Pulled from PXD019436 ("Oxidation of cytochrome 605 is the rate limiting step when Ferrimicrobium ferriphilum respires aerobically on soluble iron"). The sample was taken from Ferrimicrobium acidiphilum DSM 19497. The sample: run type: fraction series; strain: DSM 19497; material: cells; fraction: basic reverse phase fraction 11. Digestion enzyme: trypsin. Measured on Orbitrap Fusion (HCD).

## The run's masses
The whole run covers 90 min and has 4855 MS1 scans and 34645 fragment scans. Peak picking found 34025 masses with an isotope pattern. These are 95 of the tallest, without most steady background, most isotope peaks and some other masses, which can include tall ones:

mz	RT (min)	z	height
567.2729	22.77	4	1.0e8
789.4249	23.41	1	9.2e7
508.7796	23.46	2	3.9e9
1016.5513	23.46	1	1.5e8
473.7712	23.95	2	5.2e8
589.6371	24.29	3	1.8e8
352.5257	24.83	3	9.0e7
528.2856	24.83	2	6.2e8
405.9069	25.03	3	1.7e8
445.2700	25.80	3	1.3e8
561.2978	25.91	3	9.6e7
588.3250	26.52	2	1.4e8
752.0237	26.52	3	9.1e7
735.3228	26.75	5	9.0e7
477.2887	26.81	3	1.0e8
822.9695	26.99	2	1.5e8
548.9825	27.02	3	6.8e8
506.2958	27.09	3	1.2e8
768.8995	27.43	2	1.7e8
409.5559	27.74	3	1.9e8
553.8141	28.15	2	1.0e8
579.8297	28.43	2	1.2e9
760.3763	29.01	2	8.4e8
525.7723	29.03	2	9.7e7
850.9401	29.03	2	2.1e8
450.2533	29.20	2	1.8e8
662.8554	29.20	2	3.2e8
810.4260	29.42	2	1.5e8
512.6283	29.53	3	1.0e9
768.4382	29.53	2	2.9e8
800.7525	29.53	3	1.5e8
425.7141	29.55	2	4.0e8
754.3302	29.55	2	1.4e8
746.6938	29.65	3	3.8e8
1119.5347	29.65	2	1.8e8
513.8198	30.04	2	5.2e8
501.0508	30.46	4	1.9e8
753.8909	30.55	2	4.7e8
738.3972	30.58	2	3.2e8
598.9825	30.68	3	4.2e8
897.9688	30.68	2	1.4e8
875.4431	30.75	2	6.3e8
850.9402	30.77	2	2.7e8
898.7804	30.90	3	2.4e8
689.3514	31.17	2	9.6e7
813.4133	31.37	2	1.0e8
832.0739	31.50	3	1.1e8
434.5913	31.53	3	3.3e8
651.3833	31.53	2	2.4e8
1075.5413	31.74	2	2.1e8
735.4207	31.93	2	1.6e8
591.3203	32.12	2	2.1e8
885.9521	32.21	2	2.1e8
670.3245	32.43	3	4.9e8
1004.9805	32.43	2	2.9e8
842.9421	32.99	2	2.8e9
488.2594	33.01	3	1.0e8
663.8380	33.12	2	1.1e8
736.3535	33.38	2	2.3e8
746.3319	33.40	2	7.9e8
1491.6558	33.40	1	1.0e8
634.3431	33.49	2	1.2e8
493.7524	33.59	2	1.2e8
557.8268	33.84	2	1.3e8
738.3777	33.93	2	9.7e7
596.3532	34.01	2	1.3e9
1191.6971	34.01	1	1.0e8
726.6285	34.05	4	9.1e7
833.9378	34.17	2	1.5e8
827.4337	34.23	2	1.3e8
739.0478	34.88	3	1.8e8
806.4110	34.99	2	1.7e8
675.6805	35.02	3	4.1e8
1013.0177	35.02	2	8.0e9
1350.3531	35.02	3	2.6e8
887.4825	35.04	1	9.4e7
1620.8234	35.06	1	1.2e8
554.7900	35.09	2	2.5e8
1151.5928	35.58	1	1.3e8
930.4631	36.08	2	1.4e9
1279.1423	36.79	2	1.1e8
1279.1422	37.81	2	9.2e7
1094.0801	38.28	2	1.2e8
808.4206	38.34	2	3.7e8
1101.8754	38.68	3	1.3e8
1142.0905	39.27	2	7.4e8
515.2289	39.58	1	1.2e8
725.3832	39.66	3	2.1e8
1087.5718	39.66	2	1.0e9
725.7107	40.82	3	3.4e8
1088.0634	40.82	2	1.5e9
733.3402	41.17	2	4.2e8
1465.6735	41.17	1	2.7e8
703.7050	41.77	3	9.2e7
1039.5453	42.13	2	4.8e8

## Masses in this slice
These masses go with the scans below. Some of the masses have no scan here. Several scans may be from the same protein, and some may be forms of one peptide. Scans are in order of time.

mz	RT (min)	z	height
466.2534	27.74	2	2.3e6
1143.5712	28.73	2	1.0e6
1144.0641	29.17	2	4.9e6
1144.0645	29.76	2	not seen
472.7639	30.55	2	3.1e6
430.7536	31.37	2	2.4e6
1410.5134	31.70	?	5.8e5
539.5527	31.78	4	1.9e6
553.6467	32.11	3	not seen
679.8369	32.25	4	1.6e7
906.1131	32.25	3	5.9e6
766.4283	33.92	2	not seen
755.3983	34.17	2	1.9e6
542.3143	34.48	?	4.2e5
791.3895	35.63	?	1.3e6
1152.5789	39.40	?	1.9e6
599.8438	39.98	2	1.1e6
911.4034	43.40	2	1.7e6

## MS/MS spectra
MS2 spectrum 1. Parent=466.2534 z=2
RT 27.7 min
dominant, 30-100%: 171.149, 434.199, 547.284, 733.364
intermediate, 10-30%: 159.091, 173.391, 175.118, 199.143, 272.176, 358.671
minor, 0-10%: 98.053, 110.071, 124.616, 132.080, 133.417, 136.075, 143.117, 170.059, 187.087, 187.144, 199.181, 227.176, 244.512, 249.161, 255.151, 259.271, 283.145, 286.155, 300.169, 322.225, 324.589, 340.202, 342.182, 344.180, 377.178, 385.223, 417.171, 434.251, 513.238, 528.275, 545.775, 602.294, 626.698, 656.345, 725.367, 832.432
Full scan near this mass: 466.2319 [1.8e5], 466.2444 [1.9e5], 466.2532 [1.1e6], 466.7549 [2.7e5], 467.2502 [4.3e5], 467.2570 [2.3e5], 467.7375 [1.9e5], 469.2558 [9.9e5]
Rank 1: VVWLGSDR
Confidence: 99%
Competing matches: none
Marked peaks:
175.118 y1
377.178 y3
434.199 y4
547.284 y5
733.364 y6
832.432 y7
199.143 b2
385.223 b3
417.171 y4-NH3
358.671 y6-NH3^2+
171.149 a2
272.176 internal-WL-CO
286.155 internal-VW
300.169 internal-WL
159.091 immonium W

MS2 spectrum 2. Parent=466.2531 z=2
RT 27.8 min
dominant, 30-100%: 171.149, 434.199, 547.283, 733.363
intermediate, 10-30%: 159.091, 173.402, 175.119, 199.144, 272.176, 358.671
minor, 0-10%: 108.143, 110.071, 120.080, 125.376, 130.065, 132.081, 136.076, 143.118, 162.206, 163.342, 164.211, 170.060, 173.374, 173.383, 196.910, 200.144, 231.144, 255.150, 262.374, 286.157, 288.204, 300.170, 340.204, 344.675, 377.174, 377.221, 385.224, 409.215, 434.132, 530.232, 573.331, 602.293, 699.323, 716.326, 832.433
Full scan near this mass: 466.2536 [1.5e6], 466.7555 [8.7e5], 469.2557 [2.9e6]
The same precursor as scan 1 and at about the same time. Shared peaks include scan 1's b2, b3, y1, y3, y4, y5, y6 and y7.
Rank 1: VVWLGSDR
Confidence: 99%
Competing matches: none
Marked peaks:
175.119 y1
377.174 y3
434.199 y4
547.283 y5
733.363 y6
832.433 y7
199.144 b2
385.224 b3
358.671 y6-NH3^2+
171.149 a2
272.176 internal-WL-CO
286.157 internal-VW
300.170 internal-WL
159.091 immonium W

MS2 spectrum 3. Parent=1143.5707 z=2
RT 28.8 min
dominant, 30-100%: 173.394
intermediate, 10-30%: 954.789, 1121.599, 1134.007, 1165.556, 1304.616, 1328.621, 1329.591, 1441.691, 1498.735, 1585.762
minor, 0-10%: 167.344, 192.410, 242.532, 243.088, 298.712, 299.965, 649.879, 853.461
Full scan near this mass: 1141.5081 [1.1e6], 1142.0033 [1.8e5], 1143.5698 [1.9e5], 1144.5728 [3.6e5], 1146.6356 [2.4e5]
Rank 1: IINTTSASGIYGNVGQSNYGAAK
Confidence: 60%
Competing matches: none
Marked peaks:
1165.556 y12
1328.621 y13
1441.691 y14
1498.735 y15
1585.762 y16
1121.599 b11

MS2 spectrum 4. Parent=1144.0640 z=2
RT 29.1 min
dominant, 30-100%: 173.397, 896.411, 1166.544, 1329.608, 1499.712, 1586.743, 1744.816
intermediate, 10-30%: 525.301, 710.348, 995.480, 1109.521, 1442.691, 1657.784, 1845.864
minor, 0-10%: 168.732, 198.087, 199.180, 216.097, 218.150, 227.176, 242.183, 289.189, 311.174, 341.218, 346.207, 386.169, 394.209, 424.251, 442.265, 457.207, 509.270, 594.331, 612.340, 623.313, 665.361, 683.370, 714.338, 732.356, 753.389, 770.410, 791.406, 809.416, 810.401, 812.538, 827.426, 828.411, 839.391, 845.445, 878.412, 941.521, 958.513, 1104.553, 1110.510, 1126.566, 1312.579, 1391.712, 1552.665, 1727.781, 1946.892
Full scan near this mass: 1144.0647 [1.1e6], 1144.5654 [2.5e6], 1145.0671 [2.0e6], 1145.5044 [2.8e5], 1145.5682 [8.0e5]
Rank 1: IINTTSASGIYGNVGQ(deam)SNYGAAK
Confidence: 99%
Competing matches: none
Marked peaks:
218.150 y2
289.189 y3
346.207 y4
509.270 y5
623.313 y6
710.348 y7
839.391 y8
896.411 y9
995.480 y10
1109.521 y11
1166.544 y12
1329.608 y13
1442.691 y14
1499.712 y15
1586.743 y16
1657.784 y17
1744.816 y18
1845.864 y19
227.176 b2
341.218 b3
442.265 b4
958.513 b10
1391.712 b14
1312.579 y13-NH3
1727.781 y18-NH3
424.251 b4-H2O
525.301 b5-H2O
612.340 b6-H2O
683.370 b7-H2O
770.410 b8-H2O
827.426 b9-H2O
828.411 b9-NH3
1104.553 b11-NH3
199.180 a2
198.087 internal-NT-H2O
216.097 internal-NT

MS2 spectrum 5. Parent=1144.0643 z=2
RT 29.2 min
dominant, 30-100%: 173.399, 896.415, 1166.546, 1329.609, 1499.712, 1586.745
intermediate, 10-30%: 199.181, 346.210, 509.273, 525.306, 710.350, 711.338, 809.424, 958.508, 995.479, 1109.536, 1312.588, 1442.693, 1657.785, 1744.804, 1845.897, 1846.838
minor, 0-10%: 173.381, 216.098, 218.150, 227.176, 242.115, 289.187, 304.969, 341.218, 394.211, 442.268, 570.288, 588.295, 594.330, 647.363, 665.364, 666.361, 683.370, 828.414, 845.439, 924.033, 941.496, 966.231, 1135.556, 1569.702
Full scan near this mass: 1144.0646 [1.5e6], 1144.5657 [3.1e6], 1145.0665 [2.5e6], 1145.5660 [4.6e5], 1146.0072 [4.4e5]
The same precursor as scan 4 and at about the same time. A modification may sit on another residue here, which would move the fragments between the two sites. Shared peaks include that scan's y11, y12, y13, y14, y15, y16, y17 and y18.
Rank 1: IINTTSASGIYGNVGQSN(deam)YGAAK
Confidence: 65%
Competing matches: IINTTSASGIYGNVGQ(deam)SNYGAAK [30%]
Marked peaks under the best match:
218.150 y2
289.187 y3
346.210 y4
509.273 y5
711.338 y7
896.415 y9
995.479 y10
1109.536 y11
1166.546 y12
1329.609 y13
1442.693 y14
1499.712 y15
1586.745 y16
1657.785 y17
1744.804 y18
227.176 b2
341.218 b3
442.268 b4
845.439 b9
958.508 b10
1312.588 y13-NH3
1569.702 y16-NH3
525.306 b5-H2O
683.370 b7-H2O
828.414 b9-NH3
941.496 b10-NH3
199.181 a2
1135.556 precursor-NH3^2+
216.098 internal-NT

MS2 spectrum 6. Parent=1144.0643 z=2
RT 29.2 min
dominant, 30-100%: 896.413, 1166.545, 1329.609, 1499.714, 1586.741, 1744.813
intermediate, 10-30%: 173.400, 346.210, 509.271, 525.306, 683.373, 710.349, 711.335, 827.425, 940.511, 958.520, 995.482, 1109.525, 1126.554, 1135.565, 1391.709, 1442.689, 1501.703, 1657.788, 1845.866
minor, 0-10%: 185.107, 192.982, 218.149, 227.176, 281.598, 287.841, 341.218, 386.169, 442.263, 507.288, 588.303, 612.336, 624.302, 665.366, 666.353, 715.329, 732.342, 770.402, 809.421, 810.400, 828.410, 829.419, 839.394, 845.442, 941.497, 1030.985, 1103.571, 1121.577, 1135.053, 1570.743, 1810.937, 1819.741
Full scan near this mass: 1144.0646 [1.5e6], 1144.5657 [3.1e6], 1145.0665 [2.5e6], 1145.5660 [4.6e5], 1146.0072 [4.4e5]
Same precursor as scan 4 and at about the same time. A modification may sit on another residue here, which would move the fragments between the two sites. Shared peaks include scan 4's y12, y13, y14, y15, y16, y17, y18 and y19.
Rank 1: IINTTSASGIYGNVGQSN(deam)YGAAK
Confidence: 95%
Competing matches: none
Marked peaks:
218.149 y2
346.210 y4
509.271 y5
624.302 y6
711.335 y7
839.394 y8
896.413 y9
995.482 y10
1109.525 y11
1166.545 y12
1329.609 y13
1442.689 y14
1499.714 y15
1586.741 y16
1657.788 y17
1744.813 y18
1845.866 y19
1030.985 y21^2+
227.176 b2
341.218 b3
442.263 b4
845.442 b9
958.520 b10
1121.577 b11
1391.709 b14
525.306 b5-H2O
612.336 b6-H2O
683.373 b7-H2O
770.402 b8-H2O
827.425 b9-H2O
828.410 b9-NH3
940.511 b10-H2O
941.497 b10-NH3
1103.571 b11-H2O
1135.053 precursor-H2O^2+
1135.565 precursor-NH3^2+
829.419 b9-NH3 13C

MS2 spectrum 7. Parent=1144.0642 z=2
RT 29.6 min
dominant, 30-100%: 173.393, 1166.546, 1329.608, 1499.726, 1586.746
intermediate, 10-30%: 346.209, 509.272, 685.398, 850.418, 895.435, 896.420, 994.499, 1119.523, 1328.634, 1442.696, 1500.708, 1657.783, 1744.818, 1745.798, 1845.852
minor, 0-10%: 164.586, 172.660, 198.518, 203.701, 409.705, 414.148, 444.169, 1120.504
The same precursor as scan 6 and at about the same time. A modification may sit on another residue here, which would move the fragments between the two sites. Recurring here: that scan's y12, y13, y14, y15, y16, y17, y18 and y19.
Rank 1: IINTTSASGIYGN(deam)VGQSNYGAAK
Confidence: 90%
Competing matches: none
Marked peaks:
346.209 y4
509.272 y5
895.435 y9
994.499 y10
1166.546 y12
1329.608 y13
1442.696 y14
1499.726 y15
1586.746 y16
1657.783 y17
1744.818 y18
1845.852 y19

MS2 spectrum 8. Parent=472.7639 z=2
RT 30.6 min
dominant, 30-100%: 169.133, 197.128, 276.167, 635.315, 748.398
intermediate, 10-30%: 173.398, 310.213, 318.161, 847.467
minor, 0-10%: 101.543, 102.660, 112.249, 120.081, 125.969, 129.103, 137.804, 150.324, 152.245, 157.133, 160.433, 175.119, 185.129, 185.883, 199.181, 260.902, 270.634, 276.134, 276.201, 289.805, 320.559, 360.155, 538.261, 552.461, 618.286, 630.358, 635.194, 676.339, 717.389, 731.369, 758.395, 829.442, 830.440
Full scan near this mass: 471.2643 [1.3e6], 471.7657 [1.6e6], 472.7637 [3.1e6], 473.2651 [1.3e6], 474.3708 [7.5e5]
Rank 1: PVLPFDTR
Confidence: 99%
Competing matches: none
Marked peaks:
175.119 y1
276.167 y2
538.261 y4
635.315 y5
318.161 y5^2+
748.398 y6
847.467 y7
197.128 b2
310.213 b3
618.286 y5-NH3
731.369 y6-NH3
830.440 y7-NH3
169.133 a2
360.155 internal-PFD
120.081 immonium F

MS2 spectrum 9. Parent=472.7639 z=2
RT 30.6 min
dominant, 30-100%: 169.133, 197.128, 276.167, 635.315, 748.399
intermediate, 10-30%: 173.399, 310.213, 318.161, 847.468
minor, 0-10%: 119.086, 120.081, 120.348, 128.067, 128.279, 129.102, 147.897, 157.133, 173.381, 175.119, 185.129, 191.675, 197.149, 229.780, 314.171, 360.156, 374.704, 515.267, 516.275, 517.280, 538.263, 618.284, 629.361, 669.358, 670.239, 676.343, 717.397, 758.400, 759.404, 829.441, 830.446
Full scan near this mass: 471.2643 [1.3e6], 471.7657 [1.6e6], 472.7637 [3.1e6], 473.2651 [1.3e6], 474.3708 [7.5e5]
The same precursor as scan 8 and at about the same time. The peaks in common include scan 8's b3, y1, y2, y4, y5, y5^2+, y6 and y7.
Rank 1: PVLPFDTR
Confidence: 99%
Competing matches: none
Marked peaks:
175.119 y1
276.167 y2
538.263 y4
635.315 y5
318.161 y5^2+
748.399 y6
374.704 y6^2+
847.468 y7
197.128 b2
310.213 b3
669.358 b6
618.284 y5-NH3
830.446 y7-NH3
169.133 a2
360.156 internal-PFD
120.081 immonium F

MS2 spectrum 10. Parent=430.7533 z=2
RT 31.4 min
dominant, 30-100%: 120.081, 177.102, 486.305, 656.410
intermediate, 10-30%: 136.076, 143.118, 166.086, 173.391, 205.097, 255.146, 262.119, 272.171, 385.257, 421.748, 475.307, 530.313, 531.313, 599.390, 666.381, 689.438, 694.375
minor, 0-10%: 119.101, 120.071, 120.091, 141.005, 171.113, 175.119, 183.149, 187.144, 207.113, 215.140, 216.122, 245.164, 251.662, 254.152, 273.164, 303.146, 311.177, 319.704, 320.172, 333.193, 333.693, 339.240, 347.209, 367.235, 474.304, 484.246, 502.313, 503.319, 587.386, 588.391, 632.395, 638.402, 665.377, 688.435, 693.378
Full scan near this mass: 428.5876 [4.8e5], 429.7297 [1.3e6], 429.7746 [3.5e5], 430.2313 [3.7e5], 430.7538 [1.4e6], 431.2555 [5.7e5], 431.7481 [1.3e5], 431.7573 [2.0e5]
Rank 1: GFGLTIPR
Confidence: 99%
Competing matches: none
Marked peaks:
175.119 y1
272.171 y2
385.257 y3
486.305 y4
599.390 y5
656.410 y6
205.097 b2
262.119 b3
255.146 y2-NH3
638.402 y6-H2O
319.704 y6-H2O^2+
177.102 a2
421.748 precursor-H2O^2+
143.118 internal-GL-CO
171.113 internal-GL
187.144 internal-LT-CO
215.140 internal-LT
120.081 immonium F

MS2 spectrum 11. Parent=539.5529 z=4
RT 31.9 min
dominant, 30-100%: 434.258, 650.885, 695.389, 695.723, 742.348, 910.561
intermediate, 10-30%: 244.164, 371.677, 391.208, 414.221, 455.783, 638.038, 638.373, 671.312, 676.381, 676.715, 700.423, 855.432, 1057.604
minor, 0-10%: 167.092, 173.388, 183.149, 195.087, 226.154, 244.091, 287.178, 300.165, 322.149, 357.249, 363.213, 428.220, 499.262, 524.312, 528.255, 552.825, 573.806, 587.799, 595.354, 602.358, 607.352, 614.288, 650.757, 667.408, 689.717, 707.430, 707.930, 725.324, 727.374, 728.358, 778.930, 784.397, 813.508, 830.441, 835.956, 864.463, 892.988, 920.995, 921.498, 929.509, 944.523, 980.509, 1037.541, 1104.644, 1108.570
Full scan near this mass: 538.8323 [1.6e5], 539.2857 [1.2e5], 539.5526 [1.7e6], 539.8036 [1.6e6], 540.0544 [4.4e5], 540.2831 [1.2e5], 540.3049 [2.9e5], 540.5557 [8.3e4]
Rank 1: AGDQRVDIPVGHPITIELPK
Confidence: 99%
Competing matches: none
Marked peaks:
244.164 y2
357.249 y3
700.423 y6
813.508 y7
910.561 y8
455.783 y8^2+
524.312 y9^2+
1104.644 y10
552.825 y10^2+
602.358 y11^2+
650.885 y12^2+
434.258 y12^3+
707.430 y13^2+
595.354 y16^3+
638.038 y17^3+
676.381 y18^3+
695.389 y19^3+
244.091 b3
528.255 b5
742.348 b7
371.677 b7^2+
855.432 b8
428.220 b8^2+
1108.570 b11
226.154 y2-H2O
725.324 b7-NH3
167.092 internal-GH-CO
195.087 internal-GH
391.208 internal-PVGH
499.262 internal-DQRV
638.373 y17^3+ 13C
676.715 y18^3+ 13C
695.723 y19^3+ 13C
707.930 y13^2+ 13C

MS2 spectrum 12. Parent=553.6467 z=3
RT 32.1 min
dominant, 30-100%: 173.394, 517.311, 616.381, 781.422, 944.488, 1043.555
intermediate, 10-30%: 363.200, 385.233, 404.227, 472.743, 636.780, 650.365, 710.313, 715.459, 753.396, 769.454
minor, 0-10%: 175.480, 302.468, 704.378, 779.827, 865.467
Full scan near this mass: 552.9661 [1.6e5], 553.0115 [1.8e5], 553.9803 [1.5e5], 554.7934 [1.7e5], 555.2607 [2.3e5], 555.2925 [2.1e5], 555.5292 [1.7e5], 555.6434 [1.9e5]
Rank 1: ARLPEVDYVVITAGR
Confidence: 90%
Competing matches: none
Marked peaks:
404.227 y4
517.311 y5
616.381 y6
781.422 b7
944.488 b8
472.743 b8^2+
1043.555 b9

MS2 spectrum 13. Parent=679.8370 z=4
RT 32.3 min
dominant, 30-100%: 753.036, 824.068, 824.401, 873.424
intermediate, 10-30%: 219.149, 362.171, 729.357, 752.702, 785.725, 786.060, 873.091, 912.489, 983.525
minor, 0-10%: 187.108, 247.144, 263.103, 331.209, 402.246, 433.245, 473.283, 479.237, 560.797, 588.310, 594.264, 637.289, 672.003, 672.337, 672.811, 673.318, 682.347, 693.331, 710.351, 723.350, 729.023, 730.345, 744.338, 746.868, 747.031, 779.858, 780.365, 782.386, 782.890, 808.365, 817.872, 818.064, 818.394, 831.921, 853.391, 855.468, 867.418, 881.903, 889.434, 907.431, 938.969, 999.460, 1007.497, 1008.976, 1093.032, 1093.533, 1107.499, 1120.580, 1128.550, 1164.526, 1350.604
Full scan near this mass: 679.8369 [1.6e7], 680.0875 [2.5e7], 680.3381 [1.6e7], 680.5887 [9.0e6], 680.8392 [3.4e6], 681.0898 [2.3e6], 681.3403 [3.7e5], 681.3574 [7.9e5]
Rank 1: VFDVAGNHVDVAEGWHAGPGIDAAGVR
Confidence: 99%
Competing matches: none
Marked peaks:
331.209 y3
402.246 y4
473.283 y5
588.310 y6
855.468 y9
912.489 y10
983.525 y11
1120.580 y12
560.797 y12^2+
682.347 y14^2+
746.868 y15^2+
782.386 y16^2+
831.921 y17^2+
889.434 y18^2+
938.969 y19^2+
1007.497 y20^2+
672.003 y20^3+
1093.032 y22^2+
729.023 y22^3+
1128.550 y23^2+
752.702 y23^3+
785.725 y24^3+
824.068 y25^3+
873.091 y26^3+
247.144 b2
362.171 b3
710.351 b21^3+
999.460 b20-H2O^2+
219.149 a2
263.103 internal-FD
672.337 y20^3+ 13C
729.357 y22^3+ 13C
753.036 y23^3+ 13C
782.890 y16^2+ 13C
786.060 y24^3+ 13C
824.401 y25^3+ 13C
873.424 y26^3+ 13C
1093.533 y22^2+ 13C

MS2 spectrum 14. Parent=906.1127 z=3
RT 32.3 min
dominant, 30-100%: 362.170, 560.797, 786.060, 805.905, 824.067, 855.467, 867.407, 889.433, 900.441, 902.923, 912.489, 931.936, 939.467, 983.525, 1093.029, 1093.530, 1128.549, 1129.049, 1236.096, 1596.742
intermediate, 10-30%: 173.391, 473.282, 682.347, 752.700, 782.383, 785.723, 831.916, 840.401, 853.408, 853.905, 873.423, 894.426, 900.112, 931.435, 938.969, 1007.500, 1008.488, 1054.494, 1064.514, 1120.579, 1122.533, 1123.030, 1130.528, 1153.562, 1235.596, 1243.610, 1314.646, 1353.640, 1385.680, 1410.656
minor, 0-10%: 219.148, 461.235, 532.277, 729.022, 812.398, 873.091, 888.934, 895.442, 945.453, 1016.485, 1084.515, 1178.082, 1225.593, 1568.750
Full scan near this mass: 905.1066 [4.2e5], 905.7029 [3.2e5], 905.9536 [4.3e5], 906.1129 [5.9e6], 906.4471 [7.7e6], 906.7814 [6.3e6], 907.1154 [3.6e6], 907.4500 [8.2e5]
Same neutral mass as scan 13, in a different charge state and at about the same time. The peaks in common include that scan's y18^2+, y19^2+, y20^2+, y22^2+, y23^2+, y24^3+, y25^3+ and y26^3+.
Rank 1: VFDVAGNHVDVAEGWHAGPGIDAAGVR
Confidence: 99%
Competing matches: none
Marked peaks:
473.282 y5
855.467 y9
912.489 y10
983.525 y11
1120.579 y12
560.797 y12^2+
682.347 y14^2+
782.383 y16^2+
831.916 y17^2+
889.433 y18^2+
938.969 y19^2+
1007.500 y20^2+
1064.514 y21^2+
1093.029 y22^2+
1128.549 y23^2+
1178.082 y24^2+
785.723 y24^3+
1235.596 y25^2+
824.067 y25^3+
873.091 y26^3+
362.170 b3
461.235 b4
532.277 b5
840.401 b8
939.467 b9
1054.494 b10
1153.562 b11
1353.640 b13
1410.656 b14
1596.742 b15
867.407 b16^2+
902.923 b17^2+
931.435 b18^2+
1122.533 b22^2+
1084.515 y22-NH3^2+
219.148 a2
812.398 a8
1568.750 a15
900.112 precursor-H2O^3+
900.441 precursor-NH3^3+
786.060 y24^3+ 13C
873.423 y26^3+ 13C
931.936 b18^2+ 13C
1093.530 y22^2+ 13C
1123.030 b22^2+ 13C
1129.049 y23^2+ 13C
1236.096 y25^2+ 13C

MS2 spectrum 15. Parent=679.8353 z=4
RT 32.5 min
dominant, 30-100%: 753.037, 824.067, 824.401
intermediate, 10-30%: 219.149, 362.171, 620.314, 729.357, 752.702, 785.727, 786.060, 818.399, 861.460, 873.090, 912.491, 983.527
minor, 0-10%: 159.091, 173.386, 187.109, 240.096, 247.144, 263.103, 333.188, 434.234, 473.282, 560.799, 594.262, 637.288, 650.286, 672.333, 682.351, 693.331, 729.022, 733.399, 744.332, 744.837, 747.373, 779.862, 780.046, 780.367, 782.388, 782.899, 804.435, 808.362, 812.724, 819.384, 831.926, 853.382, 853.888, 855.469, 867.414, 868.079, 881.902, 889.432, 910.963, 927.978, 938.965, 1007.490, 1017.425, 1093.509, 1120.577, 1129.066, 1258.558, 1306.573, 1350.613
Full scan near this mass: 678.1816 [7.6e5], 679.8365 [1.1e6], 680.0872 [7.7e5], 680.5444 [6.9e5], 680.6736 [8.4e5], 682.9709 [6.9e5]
The same neutral mass as scan 14, at another charge and at about the same time. Recurring here: that scan's y16^2+, y17^2+, y18^2+, y19^2+, y20^2+, y24^3+, y25^3+ and y26^3+.
Rank 1: VFDVAGNHVDVAEGWHAGPGIDAAGVR
Confidence: 99%
Competing matches: none
Marked peaks:
473.282 y5
855.469 y9
912.491 y10
983.527 y11
1120.577 y12
560.799 y12^2+
682.351 y14^2+
782.388 y16^2+
831.926 y17^2+
889.432 y18^2+
938.965 y19^2+
1007.490 y20^2+
729.022 y22^3+
752.702 y23^3+
785.727 y24^3+
824.067 y25^3+
873.090 y26^3+
247.144 b2
362.171 b3
867.414 b16^2+
219.149 a2
263.103 internal-FD
159.091 immonium W
729.357 y22^3+ 13C
753.037 y23^3+ 13C
786.060 y24^3+ 13C
824.401 y25^3+ 13C

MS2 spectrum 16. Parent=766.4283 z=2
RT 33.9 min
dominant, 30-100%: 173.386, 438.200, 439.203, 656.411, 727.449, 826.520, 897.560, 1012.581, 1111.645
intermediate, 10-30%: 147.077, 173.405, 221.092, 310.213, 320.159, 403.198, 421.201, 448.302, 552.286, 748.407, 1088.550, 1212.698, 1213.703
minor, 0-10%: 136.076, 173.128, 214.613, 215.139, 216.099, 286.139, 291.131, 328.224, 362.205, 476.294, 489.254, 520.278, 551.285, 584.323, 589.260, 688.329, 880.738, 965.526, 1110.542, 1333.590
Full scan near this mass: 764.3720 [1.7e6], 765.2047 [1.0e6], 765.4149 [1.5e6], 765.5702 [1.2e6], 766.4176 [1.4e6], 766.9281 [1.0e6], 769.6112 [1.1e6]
Rank 1: YGVTVN(deam)AVAPVALTR
Confidence: 99%
Competing matches: none
Marked peaks:
656.411 y6
727.449 y7
826.520 y8
897.560 y9
1012.581 y10
1111.645 y11
1212.698 y12
221.092 b2
320.159 b3
421.201 b4
520.278 b5
403.198 b4-H2O
688.329 b7-H2O
215.139 internal-LT
286.139 internal-VN(deam)A
136.076 immonium Y
1213.703 y12 13C

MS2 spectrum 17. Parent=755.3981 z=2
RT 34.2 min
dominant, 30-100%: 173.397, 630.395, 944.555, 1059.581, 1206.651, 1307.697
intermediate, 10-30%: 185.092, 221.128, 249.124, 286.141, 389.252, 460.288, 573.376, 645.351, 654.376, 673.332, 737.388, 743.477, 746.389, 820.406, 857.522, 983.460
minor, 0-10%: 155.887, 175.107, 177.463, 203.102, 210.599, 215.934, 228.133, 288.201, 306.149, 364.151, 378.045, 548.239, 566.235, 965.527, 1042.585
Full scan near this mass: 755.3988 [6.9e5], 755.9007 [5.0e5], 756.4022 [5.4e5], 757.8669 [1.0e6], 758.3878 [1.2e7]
Rank 1: TTTFDSNLGLATLR
Confidence: 99%
Competing matches: none
Marked peaks:
288.201 y2
389.252 y3
460.288 y4
573.376 y5
630.395 y6
743.477 y7
857.522 y8
944.555 y9
1059.581 y10
1206.651 y11
1307.697 y12
203.102 b2
645.351 y12-H2O^2+
185.092 b2-H2O
286.141 b3-H2O
548.239 b5-H2O
175.107 a2
746.389 precursor-H2O^2+
221.128 internal-TF-CO
228.133 internal-NL
249.124 internal-TF
364.151 internal-TFD

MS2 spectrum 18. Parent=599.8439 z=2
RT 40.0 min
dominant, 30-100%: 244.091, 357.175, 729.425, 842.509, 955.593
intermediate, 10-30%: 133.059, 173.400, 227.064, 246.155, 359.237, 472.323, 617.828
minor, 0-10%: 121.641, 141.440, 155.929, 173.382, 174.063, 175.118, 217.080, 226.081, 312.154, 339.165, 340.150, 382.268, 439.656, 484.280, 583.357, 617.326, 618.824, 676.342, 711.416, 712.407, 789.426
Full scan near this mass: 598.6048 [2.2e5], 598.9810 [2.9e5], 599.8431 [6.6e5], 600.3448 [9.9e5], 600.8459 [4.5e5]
Rank 1: DQLLEQLLAR
Confidence: 99%
Competing matches: none
Marked peaks:
175.118 y1
246.155 y2
359.237 y3
472.323 y4
729.425 y6
842.509 y7
955.593 y8
244.091 b2
357.175 b3
583.357 y5-NH3
711.416 y6-H2O
226.081 b2-H2O
227.064 b2-NH3
339.165 b3-H2O
340.150 b3-NH3

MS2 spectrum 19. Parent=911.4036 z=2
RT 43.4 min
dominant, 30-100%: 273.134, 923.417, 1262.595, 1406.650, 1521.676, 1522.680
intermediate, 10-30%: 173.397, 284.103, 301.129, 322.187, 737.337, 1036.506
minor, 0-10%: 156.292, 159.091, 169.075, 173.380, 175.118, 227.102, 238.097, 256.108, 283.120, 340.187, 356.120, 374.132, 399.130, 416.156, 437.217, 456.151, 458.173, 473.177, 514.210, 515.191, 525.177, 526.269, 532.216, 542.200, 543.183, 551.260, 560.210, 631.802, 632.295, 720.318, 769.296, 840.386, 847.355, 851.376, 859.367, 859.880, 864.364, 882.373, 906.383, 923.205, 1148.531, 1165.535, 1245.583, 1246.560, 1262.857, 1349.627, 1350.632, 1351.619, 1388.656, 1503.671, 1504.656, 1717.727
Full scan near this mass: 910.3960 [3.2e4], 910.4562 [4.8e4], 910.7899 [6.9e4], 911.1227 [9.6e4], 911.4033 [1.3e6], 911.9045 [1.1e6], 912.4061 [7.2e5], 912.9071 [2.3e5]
Rank 1: NWDGSPEIWWNDFR
Confidence: 99%
Competing matches: none
Marked peaks:
175.118 y1
322.187 y2
437.217 y3
551.260 y4
737.337 y5
923.417 y6
1036.506 y7
1165.535 y8
1262.595 y9
631.802 y9^2+
1349.627 y10
1406.650 y11
1521.676 y12
301.129 b2
416.156 b3
473.177 b4
560.210 b5
906.383 y6-NH3
1503.671 y12-H2O
1504.656 y12-NH3
283.120 b2-H2O
284.103 b2-NH3
399.130 b3-NH3
456.151 b4-NH3
542.200 b5-H2O
543.183 b5-NH3
273.134 a2
532.216 a5
227.102 internal-PE
340.187 internal-PEI
526.269 internal-PEIW
159.091 immonium W
1350.632 y10 13C
1522.680 y12 13C

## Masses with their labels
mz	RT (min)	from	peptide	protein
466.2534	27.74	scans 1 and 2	VVWLGSDR	Putative short-chain type dehydrogenase/reductase (A0A0D8FTW6)
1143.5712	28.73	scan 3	IINTTSASGIYGNVGQSNYGAAK (uncertain)	Putative short-chain type dehydrogenase/reductase (A0A0D8FTW6), if the peptide is right
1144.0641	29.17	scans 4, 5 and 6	IINTTSASGIYGNVGQ(deam)SNYGAAK	Putative short-chain type dehydrogenase/reductase (A0A0D8FTW6)
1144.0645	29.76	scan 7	IINTTSASGIYGN(deam)VGQSNYGAAK	Putative short-chain type dehydrogenase/reductase (A0A0D8FTW6)
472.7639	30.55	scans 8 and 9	PVLPFDTR	axe1-6A
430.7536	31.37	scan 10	GFGLTIPR	Putative oxidoreductasec (A0A0D8FUF9)
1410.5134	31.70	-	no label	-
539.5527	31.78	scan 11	AGDQRVDIPVGHPITIELPK	tcrY
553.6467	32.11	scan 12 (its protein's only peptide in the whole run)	ARLPEVDYVVITAGR	asnC (rests on one peptide)
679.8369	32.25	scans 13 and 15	VFDVAGNHVDVAEGWHAGPGIDAAGVR	Putative short-chain type dehydrogenase/reductase (A0A0D8FTW6)
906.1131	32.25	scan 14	VFDVAGNHVDVAEGWHAGPGIDAAGVR	Putative short-chain type dehydrogenase/reductase (A0A0D8FTW6)
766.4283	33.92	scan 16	YGVTVN(deam)AVAPVALTR	Putative short-chain type dehydrogenase/reductase (A0A0D8FTW6)
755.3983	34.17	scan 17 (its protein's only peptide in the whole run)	TTTFDSNLGLATLR	Amidohydrolase (A0A0D8FWB9) (rests on one peptide)
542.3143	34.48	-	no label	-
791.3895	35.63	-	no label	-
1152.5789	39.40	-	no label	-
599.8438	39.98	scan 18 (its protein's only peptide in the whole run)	DQLLEQLLAR	kstR21 (rests on one peptide)
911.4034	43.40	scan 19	NWDGSPEIWWNDFR	axe1-6A

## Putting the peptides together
- Scans 1, 2, 4, 5, 6, 7, 13, 14, 15 and 16: 4 peptides of Putative short-chain type dehydrogenase/reductase (FEAC_14920, A0A0D8FTW6). These scans cover residues 153-175, 192-206, 234-241 and 249-275 of its 304 residues. Scan 3 may belong here too.
- Scans 8, 9 and 19: 2 peptides of Carbohydrate acetyl esterase/feruloyl esterase (axe1-6A, A0A0D8FSW6). These scans cover residues 199-212 and 243-250 of its 344 residues.